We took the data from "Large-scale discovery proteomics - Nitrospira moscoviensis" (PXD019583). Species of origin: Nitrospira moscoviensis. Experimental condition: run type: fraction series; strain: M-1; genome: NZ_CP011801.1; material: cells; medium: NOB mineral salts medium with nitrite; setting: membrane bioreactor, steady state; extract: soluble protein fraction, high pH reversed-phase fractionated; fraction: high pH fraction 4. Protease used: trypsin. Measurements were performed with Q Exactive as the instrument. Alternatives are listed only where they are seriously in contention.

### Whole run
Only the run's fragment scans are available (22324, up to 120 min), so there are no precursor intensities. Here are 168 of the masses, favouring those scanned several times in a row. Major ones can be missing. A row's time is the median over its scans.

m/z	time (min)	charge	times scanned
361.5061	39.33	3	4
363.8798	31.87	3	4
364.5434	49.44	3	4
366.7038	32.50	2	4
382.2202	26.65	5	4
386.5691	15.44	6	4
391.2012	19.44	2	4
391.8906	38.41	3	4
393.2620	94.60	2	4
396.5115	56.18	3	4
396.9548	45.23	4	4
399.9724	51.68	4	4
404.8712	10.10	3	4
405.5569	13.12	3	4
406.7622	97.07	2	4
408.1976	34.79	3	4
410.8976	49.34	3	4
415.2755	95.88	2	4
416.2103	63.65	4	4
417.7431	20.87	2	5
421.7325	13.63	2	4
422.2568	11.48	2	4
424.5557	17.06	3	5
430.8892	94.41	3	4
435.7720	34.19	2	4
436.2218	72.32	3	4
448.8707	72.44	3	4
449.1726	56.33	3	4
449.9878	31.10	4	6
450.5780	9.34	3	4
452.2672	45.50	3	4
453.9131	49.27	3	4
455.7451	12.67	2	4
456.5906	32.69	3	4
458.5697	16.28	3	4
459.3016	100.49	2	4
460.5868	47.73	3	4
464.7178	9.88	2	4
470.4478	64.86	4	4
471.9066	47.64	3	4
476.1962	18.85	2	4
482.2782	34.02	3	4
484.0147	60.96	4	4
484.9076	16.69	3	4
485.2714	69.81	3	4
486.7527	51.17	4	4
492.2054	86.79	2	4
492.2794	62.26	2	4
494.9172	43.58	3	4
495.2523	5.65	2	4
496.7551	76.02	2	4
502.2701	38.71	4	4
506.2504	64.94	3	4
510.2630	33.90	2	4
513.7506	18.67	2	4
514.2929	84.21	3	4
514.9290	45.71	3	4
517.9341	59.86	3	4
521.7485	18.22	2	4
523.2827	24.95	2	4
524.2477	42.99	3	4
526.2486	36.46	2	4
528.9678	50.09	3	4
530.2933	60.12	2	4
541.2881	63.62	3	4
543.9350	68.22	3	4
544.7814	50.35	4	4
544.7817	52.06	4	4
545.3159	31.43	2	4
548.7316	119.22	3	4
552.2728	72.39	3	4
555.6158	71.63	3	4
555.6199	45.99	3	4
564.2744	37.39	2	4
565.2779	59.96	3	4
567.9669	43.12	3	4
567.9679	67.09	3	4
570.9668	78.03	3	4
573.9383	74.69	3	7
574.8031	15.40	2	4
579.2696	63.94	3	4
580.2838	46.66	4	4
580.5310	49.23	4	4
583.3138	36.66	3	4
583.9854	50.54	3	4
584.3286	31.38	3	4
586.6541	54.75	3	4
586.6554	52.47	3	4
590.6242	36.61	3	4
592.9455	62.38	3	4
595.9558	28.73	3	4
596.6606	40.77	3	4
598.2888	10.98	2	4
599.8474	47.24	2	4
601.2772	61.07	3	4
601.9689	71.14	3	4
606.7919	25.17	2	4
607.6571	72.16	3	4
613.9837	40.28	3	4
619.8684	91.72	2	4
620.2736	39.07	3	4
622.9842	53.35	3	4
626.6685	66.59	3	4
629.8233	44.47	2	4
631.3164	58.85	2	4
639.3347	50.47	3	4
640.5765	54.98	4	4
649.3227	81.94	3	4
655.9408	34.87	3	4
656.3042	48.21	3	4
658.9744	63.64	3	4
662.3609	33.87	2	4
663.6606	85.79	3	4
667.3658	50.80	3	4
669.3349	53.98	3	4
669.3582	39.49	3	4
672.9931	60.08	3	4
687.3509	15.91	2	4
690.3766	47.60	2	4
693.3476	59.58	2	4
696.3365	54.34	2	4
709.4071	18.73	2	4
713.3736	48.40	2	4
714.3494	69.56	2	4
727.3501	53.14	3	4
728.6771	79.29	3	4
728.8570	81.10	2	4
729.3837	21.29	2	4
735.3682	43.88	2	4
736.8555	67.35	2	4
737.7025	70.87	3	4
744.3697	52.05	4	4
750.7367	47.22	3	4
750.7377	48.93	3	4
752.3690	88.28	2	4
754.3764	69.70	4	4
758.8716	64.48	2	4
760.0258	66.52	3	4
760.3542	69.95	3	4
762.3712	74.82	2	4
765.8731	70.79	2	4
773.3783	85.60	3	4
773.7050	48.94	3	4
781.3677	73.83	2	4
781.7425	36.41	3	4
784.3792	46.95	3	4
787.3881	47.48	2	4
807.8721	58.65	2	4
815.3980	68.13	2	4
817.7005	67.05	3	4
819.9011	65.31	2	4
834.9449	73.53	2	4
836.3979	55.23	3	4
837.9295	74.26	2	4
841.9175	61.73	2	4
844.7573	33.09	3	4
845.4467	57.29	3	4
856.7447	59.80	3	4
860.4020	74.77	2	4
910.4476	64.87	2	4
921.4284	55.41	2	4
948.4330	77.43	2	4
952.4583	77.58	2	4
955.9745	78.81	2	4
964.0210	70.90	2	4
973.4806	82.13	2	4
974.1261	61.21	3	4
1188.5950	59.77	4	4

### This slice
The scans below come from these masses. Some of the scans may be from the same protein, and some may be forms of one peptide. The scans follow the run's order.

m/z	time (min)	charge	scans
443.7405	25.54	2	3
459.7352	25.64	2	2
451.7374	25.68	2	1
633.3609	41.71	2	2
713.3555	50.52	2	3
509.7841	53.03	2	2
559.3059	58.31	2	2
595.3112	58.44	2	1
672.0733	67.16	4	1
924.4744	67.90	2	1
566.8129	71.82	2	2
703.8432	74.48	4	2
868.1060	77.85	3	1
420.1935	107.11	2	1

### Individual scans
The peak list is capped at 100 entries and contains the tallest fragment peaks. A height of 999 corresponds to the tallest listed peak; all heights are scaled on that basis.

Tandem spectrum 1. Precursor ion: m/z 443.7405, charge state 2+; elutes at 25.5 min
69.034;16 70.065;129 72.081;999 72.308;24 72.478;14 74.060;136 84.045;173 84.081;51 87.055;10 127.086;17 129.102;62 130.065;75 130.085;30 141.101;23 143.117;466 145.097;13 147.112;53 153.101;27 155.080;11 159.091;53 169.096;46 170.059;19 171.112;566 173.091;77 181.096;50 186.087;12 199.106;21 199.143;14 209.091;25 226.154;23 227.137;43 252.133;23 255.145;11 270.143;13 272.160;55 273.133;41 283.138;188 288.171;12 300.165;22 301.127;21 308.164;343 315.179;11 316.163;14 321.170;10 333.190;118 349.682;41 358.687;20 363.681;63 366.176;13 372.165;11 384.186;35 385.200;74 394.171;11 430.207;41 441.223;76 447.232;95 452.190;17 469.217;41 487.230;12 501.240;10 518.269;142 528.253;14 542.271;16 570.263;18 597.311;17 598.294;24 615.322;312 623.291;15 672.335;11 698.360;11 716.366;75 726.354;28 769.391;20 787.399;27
Candidate peptides:
- VATPANWK, probability 0.99
Protein: Peroxiredoxin (bcp3, A0A0K2GCR5)
Annotation:
  70.065 imm. P
  72.081 imm. V
  74.060 imm. T
  84.081 imm. K-NH3
  87.055 imm. N
  129.102 y1-H2O
  130.085 y1-NH3
  141.101 int PA-CO
  143.117 a2
  145.097 int AT-CO
  147.112 y1
  153.101 b2-H2O
  155.080 int AT-H2O
  159.091 imm. W
  169.096 int PA
  171.112 b2
  173.091 int AT
  181.096 int TP-H2O
  186.087 int AN
  199.106 int TP
  252.133 int ATP-H2O
  270.143 int ATP
  272.160 b3
  273.133 int NW-CO
  283.138 int PAN
  301.127 int NW
  308.164 y5²⁺
  315.179 y2-H2O
  316.163 y2-NH3
  333.190 y2
  349.682 y6-H2O²⁺
  358.687 y6²⁺
  372.165 int ANW
  384.186 int TPAN
  385.200 y7-H2O²⁺
  430.207 y3-NH3
  447.232 y3
  469.217 int PANW
  501.240 y4-NH3
  518.269 y4
  598.294 y5-NH3
  615.322 y5
  698.360 y6-H2O
  716.366 y6
  769.391 y7-H2O
  787.399 y7

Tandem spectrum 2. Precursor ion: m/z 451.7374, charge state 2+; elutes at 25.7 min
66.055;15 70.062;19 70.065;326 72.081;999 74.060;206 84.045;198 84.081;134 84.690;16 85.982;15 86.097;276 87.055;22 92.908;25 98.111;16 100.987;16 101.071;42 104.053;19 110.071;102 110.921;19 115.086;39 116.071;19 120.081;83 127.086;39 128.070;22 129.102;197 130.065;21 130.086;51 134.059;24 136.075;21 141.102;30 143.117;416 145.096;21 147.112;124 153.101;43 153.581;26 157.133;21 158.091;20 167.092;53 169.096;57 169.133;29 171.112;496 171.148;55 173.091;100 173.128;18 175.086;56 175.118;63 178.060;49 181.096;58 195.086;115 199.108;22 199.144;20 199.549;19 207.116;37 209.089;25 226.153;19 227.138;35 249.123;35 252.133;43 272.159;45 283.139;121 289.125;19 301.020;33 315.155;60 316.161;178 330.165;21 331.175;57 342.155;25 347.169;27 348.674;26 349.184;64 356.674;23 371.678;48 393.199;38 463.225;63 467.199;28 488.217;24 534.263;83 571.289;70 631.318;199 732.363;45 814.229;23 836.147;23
Relative to scan 1, this peptide measures about 15.99 Da heavier. The peaks in common include that scan's b2, b3 and y1. Shifted by that mass, divided by the ion's charge: scan 1's y2 to 349.184, y3 to 463.225, y4 to 534.263, y5 to 631.318, y5²⁺ to 316.161.
Candidate peptides:
- VATPANW[Oxidation]K, probability 0.90
Protein: Peroxiredoxin (bcp3, A0A0K2GCR5)
Annotation:
  70.065 imm. P
  72.081 imm. V
  74.060 imm. T
  84.081 imm. K-NH3
  87.055 imm. N
  129.102 y1-H2O
  130.086 y1-NH3
  141.102 int PA-CO
  143.117 a2
  145.096 int AT-CO
  147.112 y1
  153.101 b2-H2O
  169.096 int PA
  171.112 b2
  173.091 int AT
  181.096 int TP-H2O
  199.108 int TP
  272.159 b3
  283.139 int PAN
  316.161 y5²⁺
  331.175 y2-H2O
  349.184 y2
  393.199 y7-H2O²⁺
  463.225 y3
  534.263 y4
  631.318 y5
  732.363 y6

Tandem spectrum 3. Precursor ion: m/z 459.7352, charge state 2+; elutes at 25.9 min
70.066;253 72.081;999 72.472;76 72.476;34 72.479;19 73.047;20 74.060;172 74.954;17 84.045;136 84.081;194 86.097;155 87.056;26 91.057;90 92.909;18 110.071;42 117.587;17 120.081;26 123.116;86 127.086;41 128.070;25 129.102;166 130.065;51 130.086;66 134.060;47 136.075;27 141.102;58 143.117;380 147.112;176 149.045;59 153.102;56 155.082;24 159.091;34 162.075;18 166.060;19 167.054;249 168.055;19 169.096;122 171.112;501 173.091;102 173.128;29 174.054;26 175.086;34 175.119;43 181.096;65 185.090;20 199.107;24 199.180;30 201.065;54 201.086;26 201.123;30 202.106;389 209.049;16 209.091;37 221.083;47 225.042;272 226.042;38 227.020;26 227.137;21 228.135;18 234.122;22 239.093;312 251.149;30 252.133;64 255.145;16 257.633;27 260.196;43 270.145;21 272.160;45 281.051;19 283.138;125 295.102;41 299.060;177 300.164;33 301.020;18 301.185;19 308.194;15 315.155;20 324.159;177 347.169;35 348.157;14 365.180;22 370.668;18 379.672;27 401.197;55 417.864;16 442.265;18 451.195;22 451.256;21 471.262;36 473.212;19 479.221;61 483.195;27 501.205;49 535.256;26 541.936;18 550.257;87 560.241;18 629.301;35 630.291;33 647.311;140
Against scan 1, this peptide measures about 31.99 Da heavier. Recurring here: scan 1's b2, b3 and y1. Shifted by that mass, divided by the ion's charge: scan 1's y2 to 365.180, y3 to 479.221, y4 to 550.257, y5 to 647.311, y5²⁺ to 324.159.
Candidate peptides:
- VATPANW[Dioxidation]K, probability 0.90
Protein: Peroxiredoxin (bcp3, A0A0K2GCR5)
Annotation:
  70.066 imm. P
  72.081 imm. V
  74.060 imm. T
  84.081 imm. K-NH3
  87.056 imm. N
  129.102 y1-H2O
  130.086 y1-NH3
  143.117 a2
  147.112 y1
  153.102 b2-H2O
  159.091 imm. W
  171.112 b2
  252.133 int ATP-H2O
  270.145 int ATP
  272.160 b3
  283.138 int PAN
  324.159 y5²⁺
  347.169 y2-H2O
  365.180 y2
  401.197 y7-H2O²⁺
  479.221 y3
  501.205 int PANW[Dioxidation]
  550.257 y4
  630.291 y5-NH3
  647.311 y5

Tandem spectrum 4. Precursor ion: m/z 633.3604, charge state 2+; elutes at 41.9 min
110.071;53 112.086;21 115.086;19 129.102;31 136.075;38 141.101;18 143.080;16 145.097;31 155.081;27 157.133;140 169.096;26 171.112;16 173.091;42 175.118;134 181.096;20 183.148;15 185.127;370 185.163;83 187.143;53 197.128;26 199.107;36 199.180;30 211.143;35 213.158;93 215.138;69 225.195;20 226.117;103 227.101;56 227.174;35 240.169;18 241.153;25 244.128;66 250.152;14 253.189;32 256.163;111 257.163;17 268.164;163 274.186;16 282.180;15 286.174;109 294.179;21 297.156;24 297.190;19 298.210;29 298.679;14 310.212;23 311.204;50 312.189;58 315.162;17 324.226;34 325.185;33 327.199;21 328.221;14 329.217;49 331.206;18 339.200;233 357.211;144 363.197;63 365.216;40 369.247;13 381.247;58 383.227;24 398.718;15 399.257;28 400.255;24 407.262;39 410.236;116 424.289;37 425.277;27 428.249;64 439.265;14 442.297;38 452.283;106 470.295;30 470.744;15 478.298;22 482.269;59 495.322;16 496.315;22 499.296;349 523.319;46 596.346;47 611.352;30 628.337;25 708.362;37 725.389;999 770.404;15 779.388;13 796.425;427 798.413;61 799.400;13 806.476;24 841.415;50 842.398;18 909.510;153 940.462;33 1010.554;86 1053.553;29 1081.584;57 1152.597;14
Candidate peptides:
- LAATLAPEPAGVR, probability 0.99
Protein: Uncharacterized protein (NITMOv2_0585, A0A0K2G7S2)
Annotation:
  112.086 imm. R-NH3
  115.086 int AA-CO
  141.101 int AP-CO
  143.080 int AA
  145.097 int AT-CO
  155.081 int AT-H2O
  157.133 a2
  169.096 int AP
  173.091 int AT
  175.118 y1
  185.127 b2
  187.143 int TL-CO
  197.128 int TL-H2O
  199.107 int PE-CO
  215.138 int TL
  226.117 int PAG
  227.101 int PE
  244.128 int AAT
  256.163 b3
  257.163 y2-NH3
  268.164 int ATL-H2O
  274.186 y2
  282.180 int LAP
  286.174 int ATL
  325.185 int PAGV
  329.217 a4
  331.206 y3
  339.200 b4-H2O
  357.211 b4
  363.197 y7²⁺
  383.227 int TLAP
  398.718 y8²⁺
  442.297 a5
  452.283 b5-H2O
  470.295 b5
  482.269 y5-NH3
  499.296 y5
  523.319 b6-H2O
  628.337 y6
  708.362 y7-NH3
  725.389 y7
  796.425 y8
  909.510 y9
  1010.554 y10
  1081.584 y11

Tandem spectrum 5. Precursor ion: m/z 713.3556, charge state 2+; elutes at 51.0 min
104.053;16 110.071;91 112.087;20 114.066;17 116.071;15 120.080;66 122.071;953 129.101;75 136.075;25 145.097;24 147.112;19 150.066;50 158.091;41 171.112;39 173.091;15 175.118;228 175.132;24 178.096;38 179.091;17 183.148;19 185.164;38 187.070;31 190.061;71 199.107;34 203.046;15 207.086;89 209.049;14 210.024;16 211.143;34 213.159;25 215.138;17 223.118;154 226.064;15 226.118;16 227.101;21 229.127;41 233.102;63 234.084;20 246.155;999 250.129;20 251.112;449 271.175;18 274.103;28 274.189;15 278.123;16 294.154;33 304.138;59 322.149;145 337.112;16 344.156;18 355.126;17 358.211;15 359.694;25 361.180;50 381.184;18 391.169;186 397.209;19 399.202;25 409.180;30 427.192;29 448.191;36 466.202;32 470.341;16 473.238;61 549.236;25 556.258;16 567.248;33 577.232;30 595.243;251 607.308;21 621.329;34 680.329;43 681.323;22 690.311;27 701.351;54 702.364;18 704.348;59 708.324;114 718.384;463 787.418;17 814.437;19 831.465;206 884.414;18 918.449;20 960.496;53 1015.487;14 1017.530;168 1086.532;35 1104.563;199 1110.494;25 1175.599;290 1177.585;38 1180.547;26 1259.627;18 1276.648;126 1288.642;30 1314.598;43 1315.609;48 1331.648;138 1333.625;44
Candidate peptides: not identified

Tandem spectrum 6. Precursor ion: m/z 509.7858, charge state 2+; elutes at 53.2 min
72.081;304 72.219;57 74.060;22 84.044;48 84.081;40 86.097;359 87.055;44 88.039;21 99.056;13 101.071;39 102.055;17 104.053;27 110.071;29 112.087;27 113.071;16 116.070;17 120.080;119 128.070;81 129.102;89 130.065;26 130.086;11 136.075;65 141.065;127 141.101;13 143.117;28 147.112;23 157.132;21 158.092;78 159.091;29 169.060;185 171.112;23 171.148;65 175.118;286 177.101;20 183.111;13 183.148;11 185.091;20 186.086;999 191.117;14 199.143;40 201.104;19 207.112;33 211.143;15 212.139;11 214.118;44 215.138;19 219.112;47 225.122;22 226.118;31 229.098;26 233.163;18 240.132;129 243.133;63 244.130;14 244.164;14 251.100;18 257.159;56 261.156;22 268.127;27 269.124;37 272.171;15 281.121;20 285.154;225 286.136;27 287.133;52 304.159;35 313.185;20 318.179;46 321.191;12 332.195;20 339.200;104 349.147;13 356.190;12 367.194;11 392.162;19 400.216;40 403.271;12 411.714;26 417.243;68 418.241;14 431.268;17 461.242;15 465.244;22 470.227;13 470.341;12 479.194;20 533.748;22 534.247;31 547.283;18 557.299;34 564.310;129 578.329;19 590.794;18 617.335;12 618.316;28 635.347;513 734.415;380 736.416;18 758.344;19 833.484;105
Candidate peptides:
- NVAFGIIER, probability 0.98
Protein: Transcriptional regulator (NITMOv2_4240, A0A0K2GID3)
Annotation:
  72.081 imm. V
  84.044 imm. E-H2O
  86.097 imm. L/I
  87.055 a1
  102.055 imm. E
  112.087 imm. R-NH3
  120.080 imm. F
  158.092 y1-NH3
  175.118 y1
  214.118 b2
  257.159 a3
  268.127 b3-NH3
  285.154 b3
  287.133 y2-NH3
  304.159 y2
  318.179 int VAF
  400.216 y3-NH3
  417.243 y3
  734.415 y6

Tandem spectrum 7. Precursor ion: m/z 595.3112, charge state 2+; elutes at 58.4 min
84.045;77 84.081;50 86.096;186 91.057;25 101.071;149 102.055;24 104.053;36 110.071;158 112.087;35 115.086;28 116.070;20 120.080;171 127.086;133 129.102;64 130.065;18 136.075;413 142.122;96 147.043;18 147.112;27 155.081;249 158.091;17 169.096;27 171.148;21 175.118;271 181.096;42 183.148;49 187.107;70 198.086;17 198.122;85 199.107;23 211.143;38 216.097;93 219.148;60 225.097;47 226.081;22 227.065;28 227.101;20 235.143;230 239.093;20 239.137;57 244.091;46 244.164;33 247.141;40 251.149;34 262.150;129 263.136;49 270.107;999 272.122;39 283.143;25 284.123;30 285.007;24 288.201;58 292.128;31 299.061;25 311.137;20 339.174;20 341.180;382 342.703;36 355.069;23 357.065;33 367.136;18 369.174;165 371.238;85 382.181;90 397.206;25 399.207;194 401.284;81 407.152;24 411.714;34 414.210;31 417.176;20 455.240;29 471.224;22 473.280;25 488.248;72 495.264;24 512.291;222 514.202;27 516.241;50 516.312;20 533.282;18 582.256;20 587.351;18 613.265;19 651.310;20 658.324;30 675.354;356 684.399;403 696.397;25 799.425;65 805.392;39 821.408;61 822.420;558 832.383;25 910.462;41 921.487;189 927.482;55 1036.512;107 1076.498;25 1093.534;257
Candidate peptides:
- VYQDPADLLR, probability 0.99
Protein: Putative Phosphoglycolate phosphatase (NITMOv2_2001, A0A0K2GBU9)
Annotation:
  84.045 imm. Q-NH3
  86.096 imm. L/I
  101.071 imm. Q
  112.087 imm. R-NH3
  136.075 imm. Y
  158.091 y1-NH3
  175.118 y1
  235.143 a2
  263.136 b2
  284.123 int DPA
  288.201 y2
  342.703 y6²⁺
  397.206 int PADL
  401.284 y3
  407.152 int YQD
  455.240 y8-H2O²⁺
  516.312 y4
  587.351 y5
  684.399 y6
  799.425 y7
  910.462 y8-NH3
  927.482 y8

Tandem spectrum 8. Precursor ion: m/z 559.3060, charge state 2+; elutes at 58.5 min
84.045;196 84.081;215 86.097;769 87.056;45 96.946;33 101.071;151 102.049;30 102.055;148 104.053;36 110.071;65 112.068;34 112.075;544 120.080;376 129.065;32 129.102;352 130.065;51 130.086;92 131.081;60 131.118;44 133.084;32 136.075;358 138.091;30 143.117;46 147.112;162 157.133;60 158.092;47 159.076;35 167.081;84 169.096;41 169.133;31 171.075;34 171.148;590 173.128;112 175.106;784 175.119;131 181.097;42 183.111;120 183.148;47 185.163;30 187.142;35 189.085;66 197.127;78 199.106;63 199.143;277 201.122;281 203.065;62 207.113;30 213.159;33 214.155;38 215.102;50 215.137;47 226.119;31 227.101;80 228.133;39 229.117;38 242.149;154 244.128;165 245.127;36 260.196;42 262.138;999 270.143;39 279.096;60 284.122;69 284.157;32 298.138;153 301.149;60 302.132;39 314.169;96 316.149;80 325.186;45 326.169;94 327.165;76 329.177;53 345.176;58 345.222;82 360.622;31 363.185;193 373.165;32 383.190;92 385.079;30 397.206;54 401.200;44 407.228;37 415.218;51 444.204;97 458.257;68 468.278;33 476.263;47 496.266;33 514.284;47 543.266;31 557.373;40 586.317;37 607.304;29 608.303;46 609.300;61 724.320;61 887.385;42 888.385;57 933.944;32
Candidate peptides:
- VVDSLQLTSK[Formyl], probability 0.80
- VVDSLQLTS[Formyl]K, probability 0.05
Protein: Peroxiredoxin (bcp3, A0A0K2GCR5)
Annotation, assuming the first:
  84.045 imm. Q-NH3
  86.097 imm. L/I
  101.071 imm. Q
  171.148 a2
  175.106 y1
  199.143 b2
  244.128 y2-H2O
  262.138 y2
  284.122 int VDS-H2O
  298.138 int DSL-H2O
  302.132 int VDS
  314.169 b3
  316.149 int DSL
  329.177 int SLQ
  345.176 y3-H2O
  363.185 y3
  383.190 b4-H2O
  401.200 b4
  415.218 int VDSL
  444.204 int DSLQ
  458.257 y4-H2O
  476.263 y4
  514.284 b5
  586.317 y5-H2O

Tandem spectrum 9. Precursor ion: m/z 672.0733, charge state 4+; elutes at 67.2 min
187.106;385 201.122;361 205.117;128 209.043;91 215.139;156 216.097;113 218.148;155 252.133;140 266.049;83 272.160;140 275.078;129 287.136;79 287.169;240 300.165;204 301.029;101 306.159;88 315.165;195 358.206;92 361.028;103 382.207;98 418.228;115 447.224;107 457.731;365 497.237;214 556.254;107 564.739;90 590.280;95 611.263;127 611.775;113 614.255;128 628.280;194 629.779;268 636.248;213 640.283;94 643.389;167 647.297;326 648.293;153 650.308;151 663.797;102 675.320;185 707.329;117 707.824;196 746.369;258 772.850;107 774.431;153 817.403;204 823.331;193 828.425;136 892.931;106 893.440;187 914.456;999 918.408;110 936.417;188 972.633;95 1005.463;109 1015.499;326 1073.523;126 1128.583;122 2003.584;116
Candidate peptides:
- VATPANWKDGEDC[Carbamidomethyl]IITPAVNDAEAK, probability 0.90
Protein: Peroxiredoxin (bcp3, A0A0K2GCR5)
Annotation:
  201.122 y2-NH3
  218.148 y2
  272.160 b3
  382.207 int PAVN
  418.228 y4
  457.731 y9²⁺
  497.237 int PAVND
  647.297 y6
  746.369 y7
  817.403 y8
  914.456 y9
  1015.499 y10
  1128.583 y11

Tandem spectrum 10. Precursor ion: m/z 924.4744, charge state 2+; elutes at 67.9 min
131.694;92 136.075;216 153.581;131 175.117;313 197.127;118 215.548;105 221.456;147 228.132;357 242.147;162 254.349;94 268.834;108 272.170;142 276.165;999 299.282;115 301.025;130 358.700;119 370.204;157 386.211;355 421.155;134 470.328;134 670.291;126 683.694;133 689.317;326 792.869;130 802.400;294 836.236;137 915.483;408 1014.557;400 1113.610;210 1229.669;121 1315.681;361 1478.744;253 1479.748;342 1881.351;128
Candidate peptides:
- AAVQYSDVVILTSDNPR, probability 0.99
Protein: UDP-N-acetylmuramoyl-L-alanyl-D-glutamate--2,6-diaminopimelate ligase (murE, A0A0K2G7X0)
Annotation:
  136.075 imm. Y
  175.117 y1
  228.132 int VQ
  242.147 b3
  272.170 y2
  370.204 b4
  386.211 y3
  689.317 y6
  802.400 y7
  915.483 y8
  1014.557 y9
  1113.610 y10
  1315.681 y12
  1478.744 y13
  1479.748 y13 isotope

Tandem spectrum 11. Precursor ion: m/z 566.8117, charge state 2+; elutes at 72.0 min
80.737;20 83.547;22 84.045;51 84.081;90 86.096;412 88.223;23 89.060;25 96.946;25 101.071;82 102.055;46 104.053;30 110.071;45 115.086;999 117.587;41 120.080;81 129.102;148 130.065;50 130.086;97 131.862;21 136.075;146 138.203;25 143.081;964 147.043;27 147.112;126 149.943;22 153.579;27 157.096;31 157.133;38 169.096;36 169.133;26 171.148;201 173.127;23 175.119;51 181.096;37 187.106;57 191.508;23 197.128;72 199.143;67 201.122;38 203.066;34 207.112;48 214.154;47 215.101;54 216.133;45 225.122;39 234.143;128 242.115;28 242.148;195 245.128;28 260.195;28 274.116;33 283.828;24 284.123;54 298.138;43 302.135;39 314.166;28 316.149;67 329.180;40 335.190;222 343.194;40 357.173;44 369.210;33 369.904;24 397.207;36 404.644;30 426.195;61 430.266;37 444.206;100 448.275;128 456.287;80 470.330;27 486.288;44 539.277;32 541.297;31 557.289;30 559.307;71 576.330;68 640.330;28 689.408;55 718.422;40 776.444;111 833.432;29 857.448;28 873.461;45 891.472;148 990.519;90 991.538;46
Candidate peptides:
- [Carbamyl]-VVDSLQLTSK, probability 0.85
- another sequence or form, probability 0.15
Protein: Peroxiredoxin (bcp3, A0A0K2GCR5)
Annotation:
  84.045 imm. Q-NH3
  84.081 imm. K-NH3
  86.096 imm. L/I
  101.071 imm. Q
  115.086 a1
  129.102 y1-H2O
  130.086 y1-NH3
  143.081 b1
  147.112 y1
  173.127 int SL-CO
  187.106 int VD-CO
  201.122 int SL
  203.066 int DS
  214.154 a2
  215.101 int VD
  216.133 y2-H2O
  234.143 y2
  242.148 b2
  284.123 int VDS-H2O
  298.138 int DSL-H2O
  302.135 int VDS
  316.149 int DSL
  329.180 a3
  335.190 y3
  343.194 int QLT
  357.173 b3
  426.195 b4-H2O
  430.266 y4-H2O
  444.206 b4
  448.275 y4
  539.277 b5-H2O
  557.289 b5
  559.307 y5-NH3
  576.330 y5
  689.408 y6
  776.444 y7
  873.461 y8-H2O
  891.472 y8

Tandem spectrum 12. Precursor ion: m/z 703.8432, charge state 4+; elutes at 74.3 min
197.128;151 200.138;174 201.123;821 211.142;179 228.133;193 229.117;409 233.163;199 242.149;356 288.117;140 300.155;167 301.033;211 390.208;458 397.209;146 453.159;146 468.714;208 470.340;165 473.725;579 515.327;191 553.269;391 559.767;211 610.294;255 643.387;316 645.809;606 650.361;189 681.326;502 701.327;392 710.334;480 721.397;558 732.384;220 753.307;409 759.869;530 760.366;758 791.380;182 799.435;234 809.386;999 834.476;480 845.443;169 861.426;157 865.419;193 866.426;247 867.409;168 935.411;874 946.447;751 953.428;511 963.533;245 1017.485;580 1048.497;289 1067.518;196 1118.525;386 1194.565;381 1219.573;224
Candidate peptides: unknown
Several fragments fit a peptide of similar m/z: TLNHGDDISLQVVEATTAHQQYGTGR (4+, m/z 703.59): y4 390.208, y5 553.269, y7 809.386, y8 946.447, b9 953.428, y9 1017.485

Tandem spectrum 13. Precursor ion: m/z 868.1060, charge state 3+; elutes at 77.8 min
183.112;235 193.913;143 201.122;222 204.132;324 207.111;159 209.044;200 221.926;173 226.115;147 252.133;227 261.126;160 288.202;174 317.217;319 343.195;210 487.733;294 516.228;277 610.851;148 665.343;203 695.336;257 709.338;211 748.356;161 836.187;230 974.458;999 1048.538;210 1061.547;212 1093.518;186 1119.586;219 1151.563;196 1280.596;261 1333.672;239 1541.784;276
Candidate peptides:
- IDPAPAPISAQPATAVQPEEMAELR, probability 0.60
- another sequence or form, probability 0.40
Protein: Uncharacterized protein (NITMOv2_4829, A0A0K2GKP8), if the peptide is right
Annotation:
  201.122 a2
  288.202 y2
  343.195 int ATAV
  487.733 y8²⁺
  748.356 y6
  974.458 y8
  1061.547 b11
  1541.784 y14

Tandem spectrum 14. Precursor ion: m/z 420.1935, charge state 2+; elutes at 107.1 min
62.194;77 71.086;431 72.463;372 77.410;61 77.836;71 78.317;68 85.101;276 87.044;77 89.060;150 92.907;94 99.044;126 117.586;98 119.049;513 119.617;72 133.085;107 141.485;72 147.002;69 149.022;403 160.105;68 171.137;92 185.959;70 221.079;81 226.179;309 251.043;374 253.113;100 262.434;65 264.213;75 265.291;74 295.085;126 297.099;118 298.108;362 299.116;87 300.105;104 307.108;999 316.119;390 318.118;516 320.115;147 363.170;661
Candidate peptides: no confident match

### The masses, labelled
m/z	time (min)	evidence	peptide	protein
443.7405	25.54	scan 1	VATPANWK	bcp3
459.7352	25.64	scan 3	VATPANW[Dioxidation]K	bcp3
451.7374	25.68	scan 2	VATPANW[Oxidation]K	bcp3
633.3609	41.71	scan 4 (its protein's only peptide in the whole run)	LAATLAPEPAGVR	Uncharacterized protein (A0A0K2G7S2) (rests on one peptide)
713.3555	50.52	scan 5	unknown	-
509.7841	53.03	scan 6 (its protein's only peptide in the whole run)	NVAFGIIER	Transcriptional regulator (A0A0K2GID3) (rests on one peptide)
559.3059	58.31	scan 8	VVDSLQLTSK[Formyl] (site uncertain)	bcp3
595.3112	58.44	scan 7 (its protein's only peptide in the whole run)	VYQDPADLLR	Putative Phosphoglycolate phosphatase (A0A0K2GBU9) (rests on one peptide)
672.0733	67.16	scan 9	VATPANWKDGEDC[Carbamidomethyl]IITPAVNDAEAK	bcp3
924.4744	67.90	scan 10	AAVQYSDVVILTSDNPR	murE
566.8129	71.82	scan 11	[Carbamyl]-VVDSLQLTSK	bcp3
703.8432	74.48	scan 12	unknown	-
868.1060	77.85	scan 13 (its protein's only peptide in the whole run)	IDPAPAPISAQPATAVQPEEMAELR (uncertain)	Uncharacterized protein (A0A0K2GKP8), if the peptide is right (rests on one peptide)
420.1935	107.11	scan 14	unknown	-

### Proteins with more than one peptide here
- Scans 1, 2, 3, 8, 9 and 11: 3 peptides of Peroxiredoxin (bcp3, A0A0K2GCR5). These scans cover residues 153-162 and 165-189 of its 211 residues.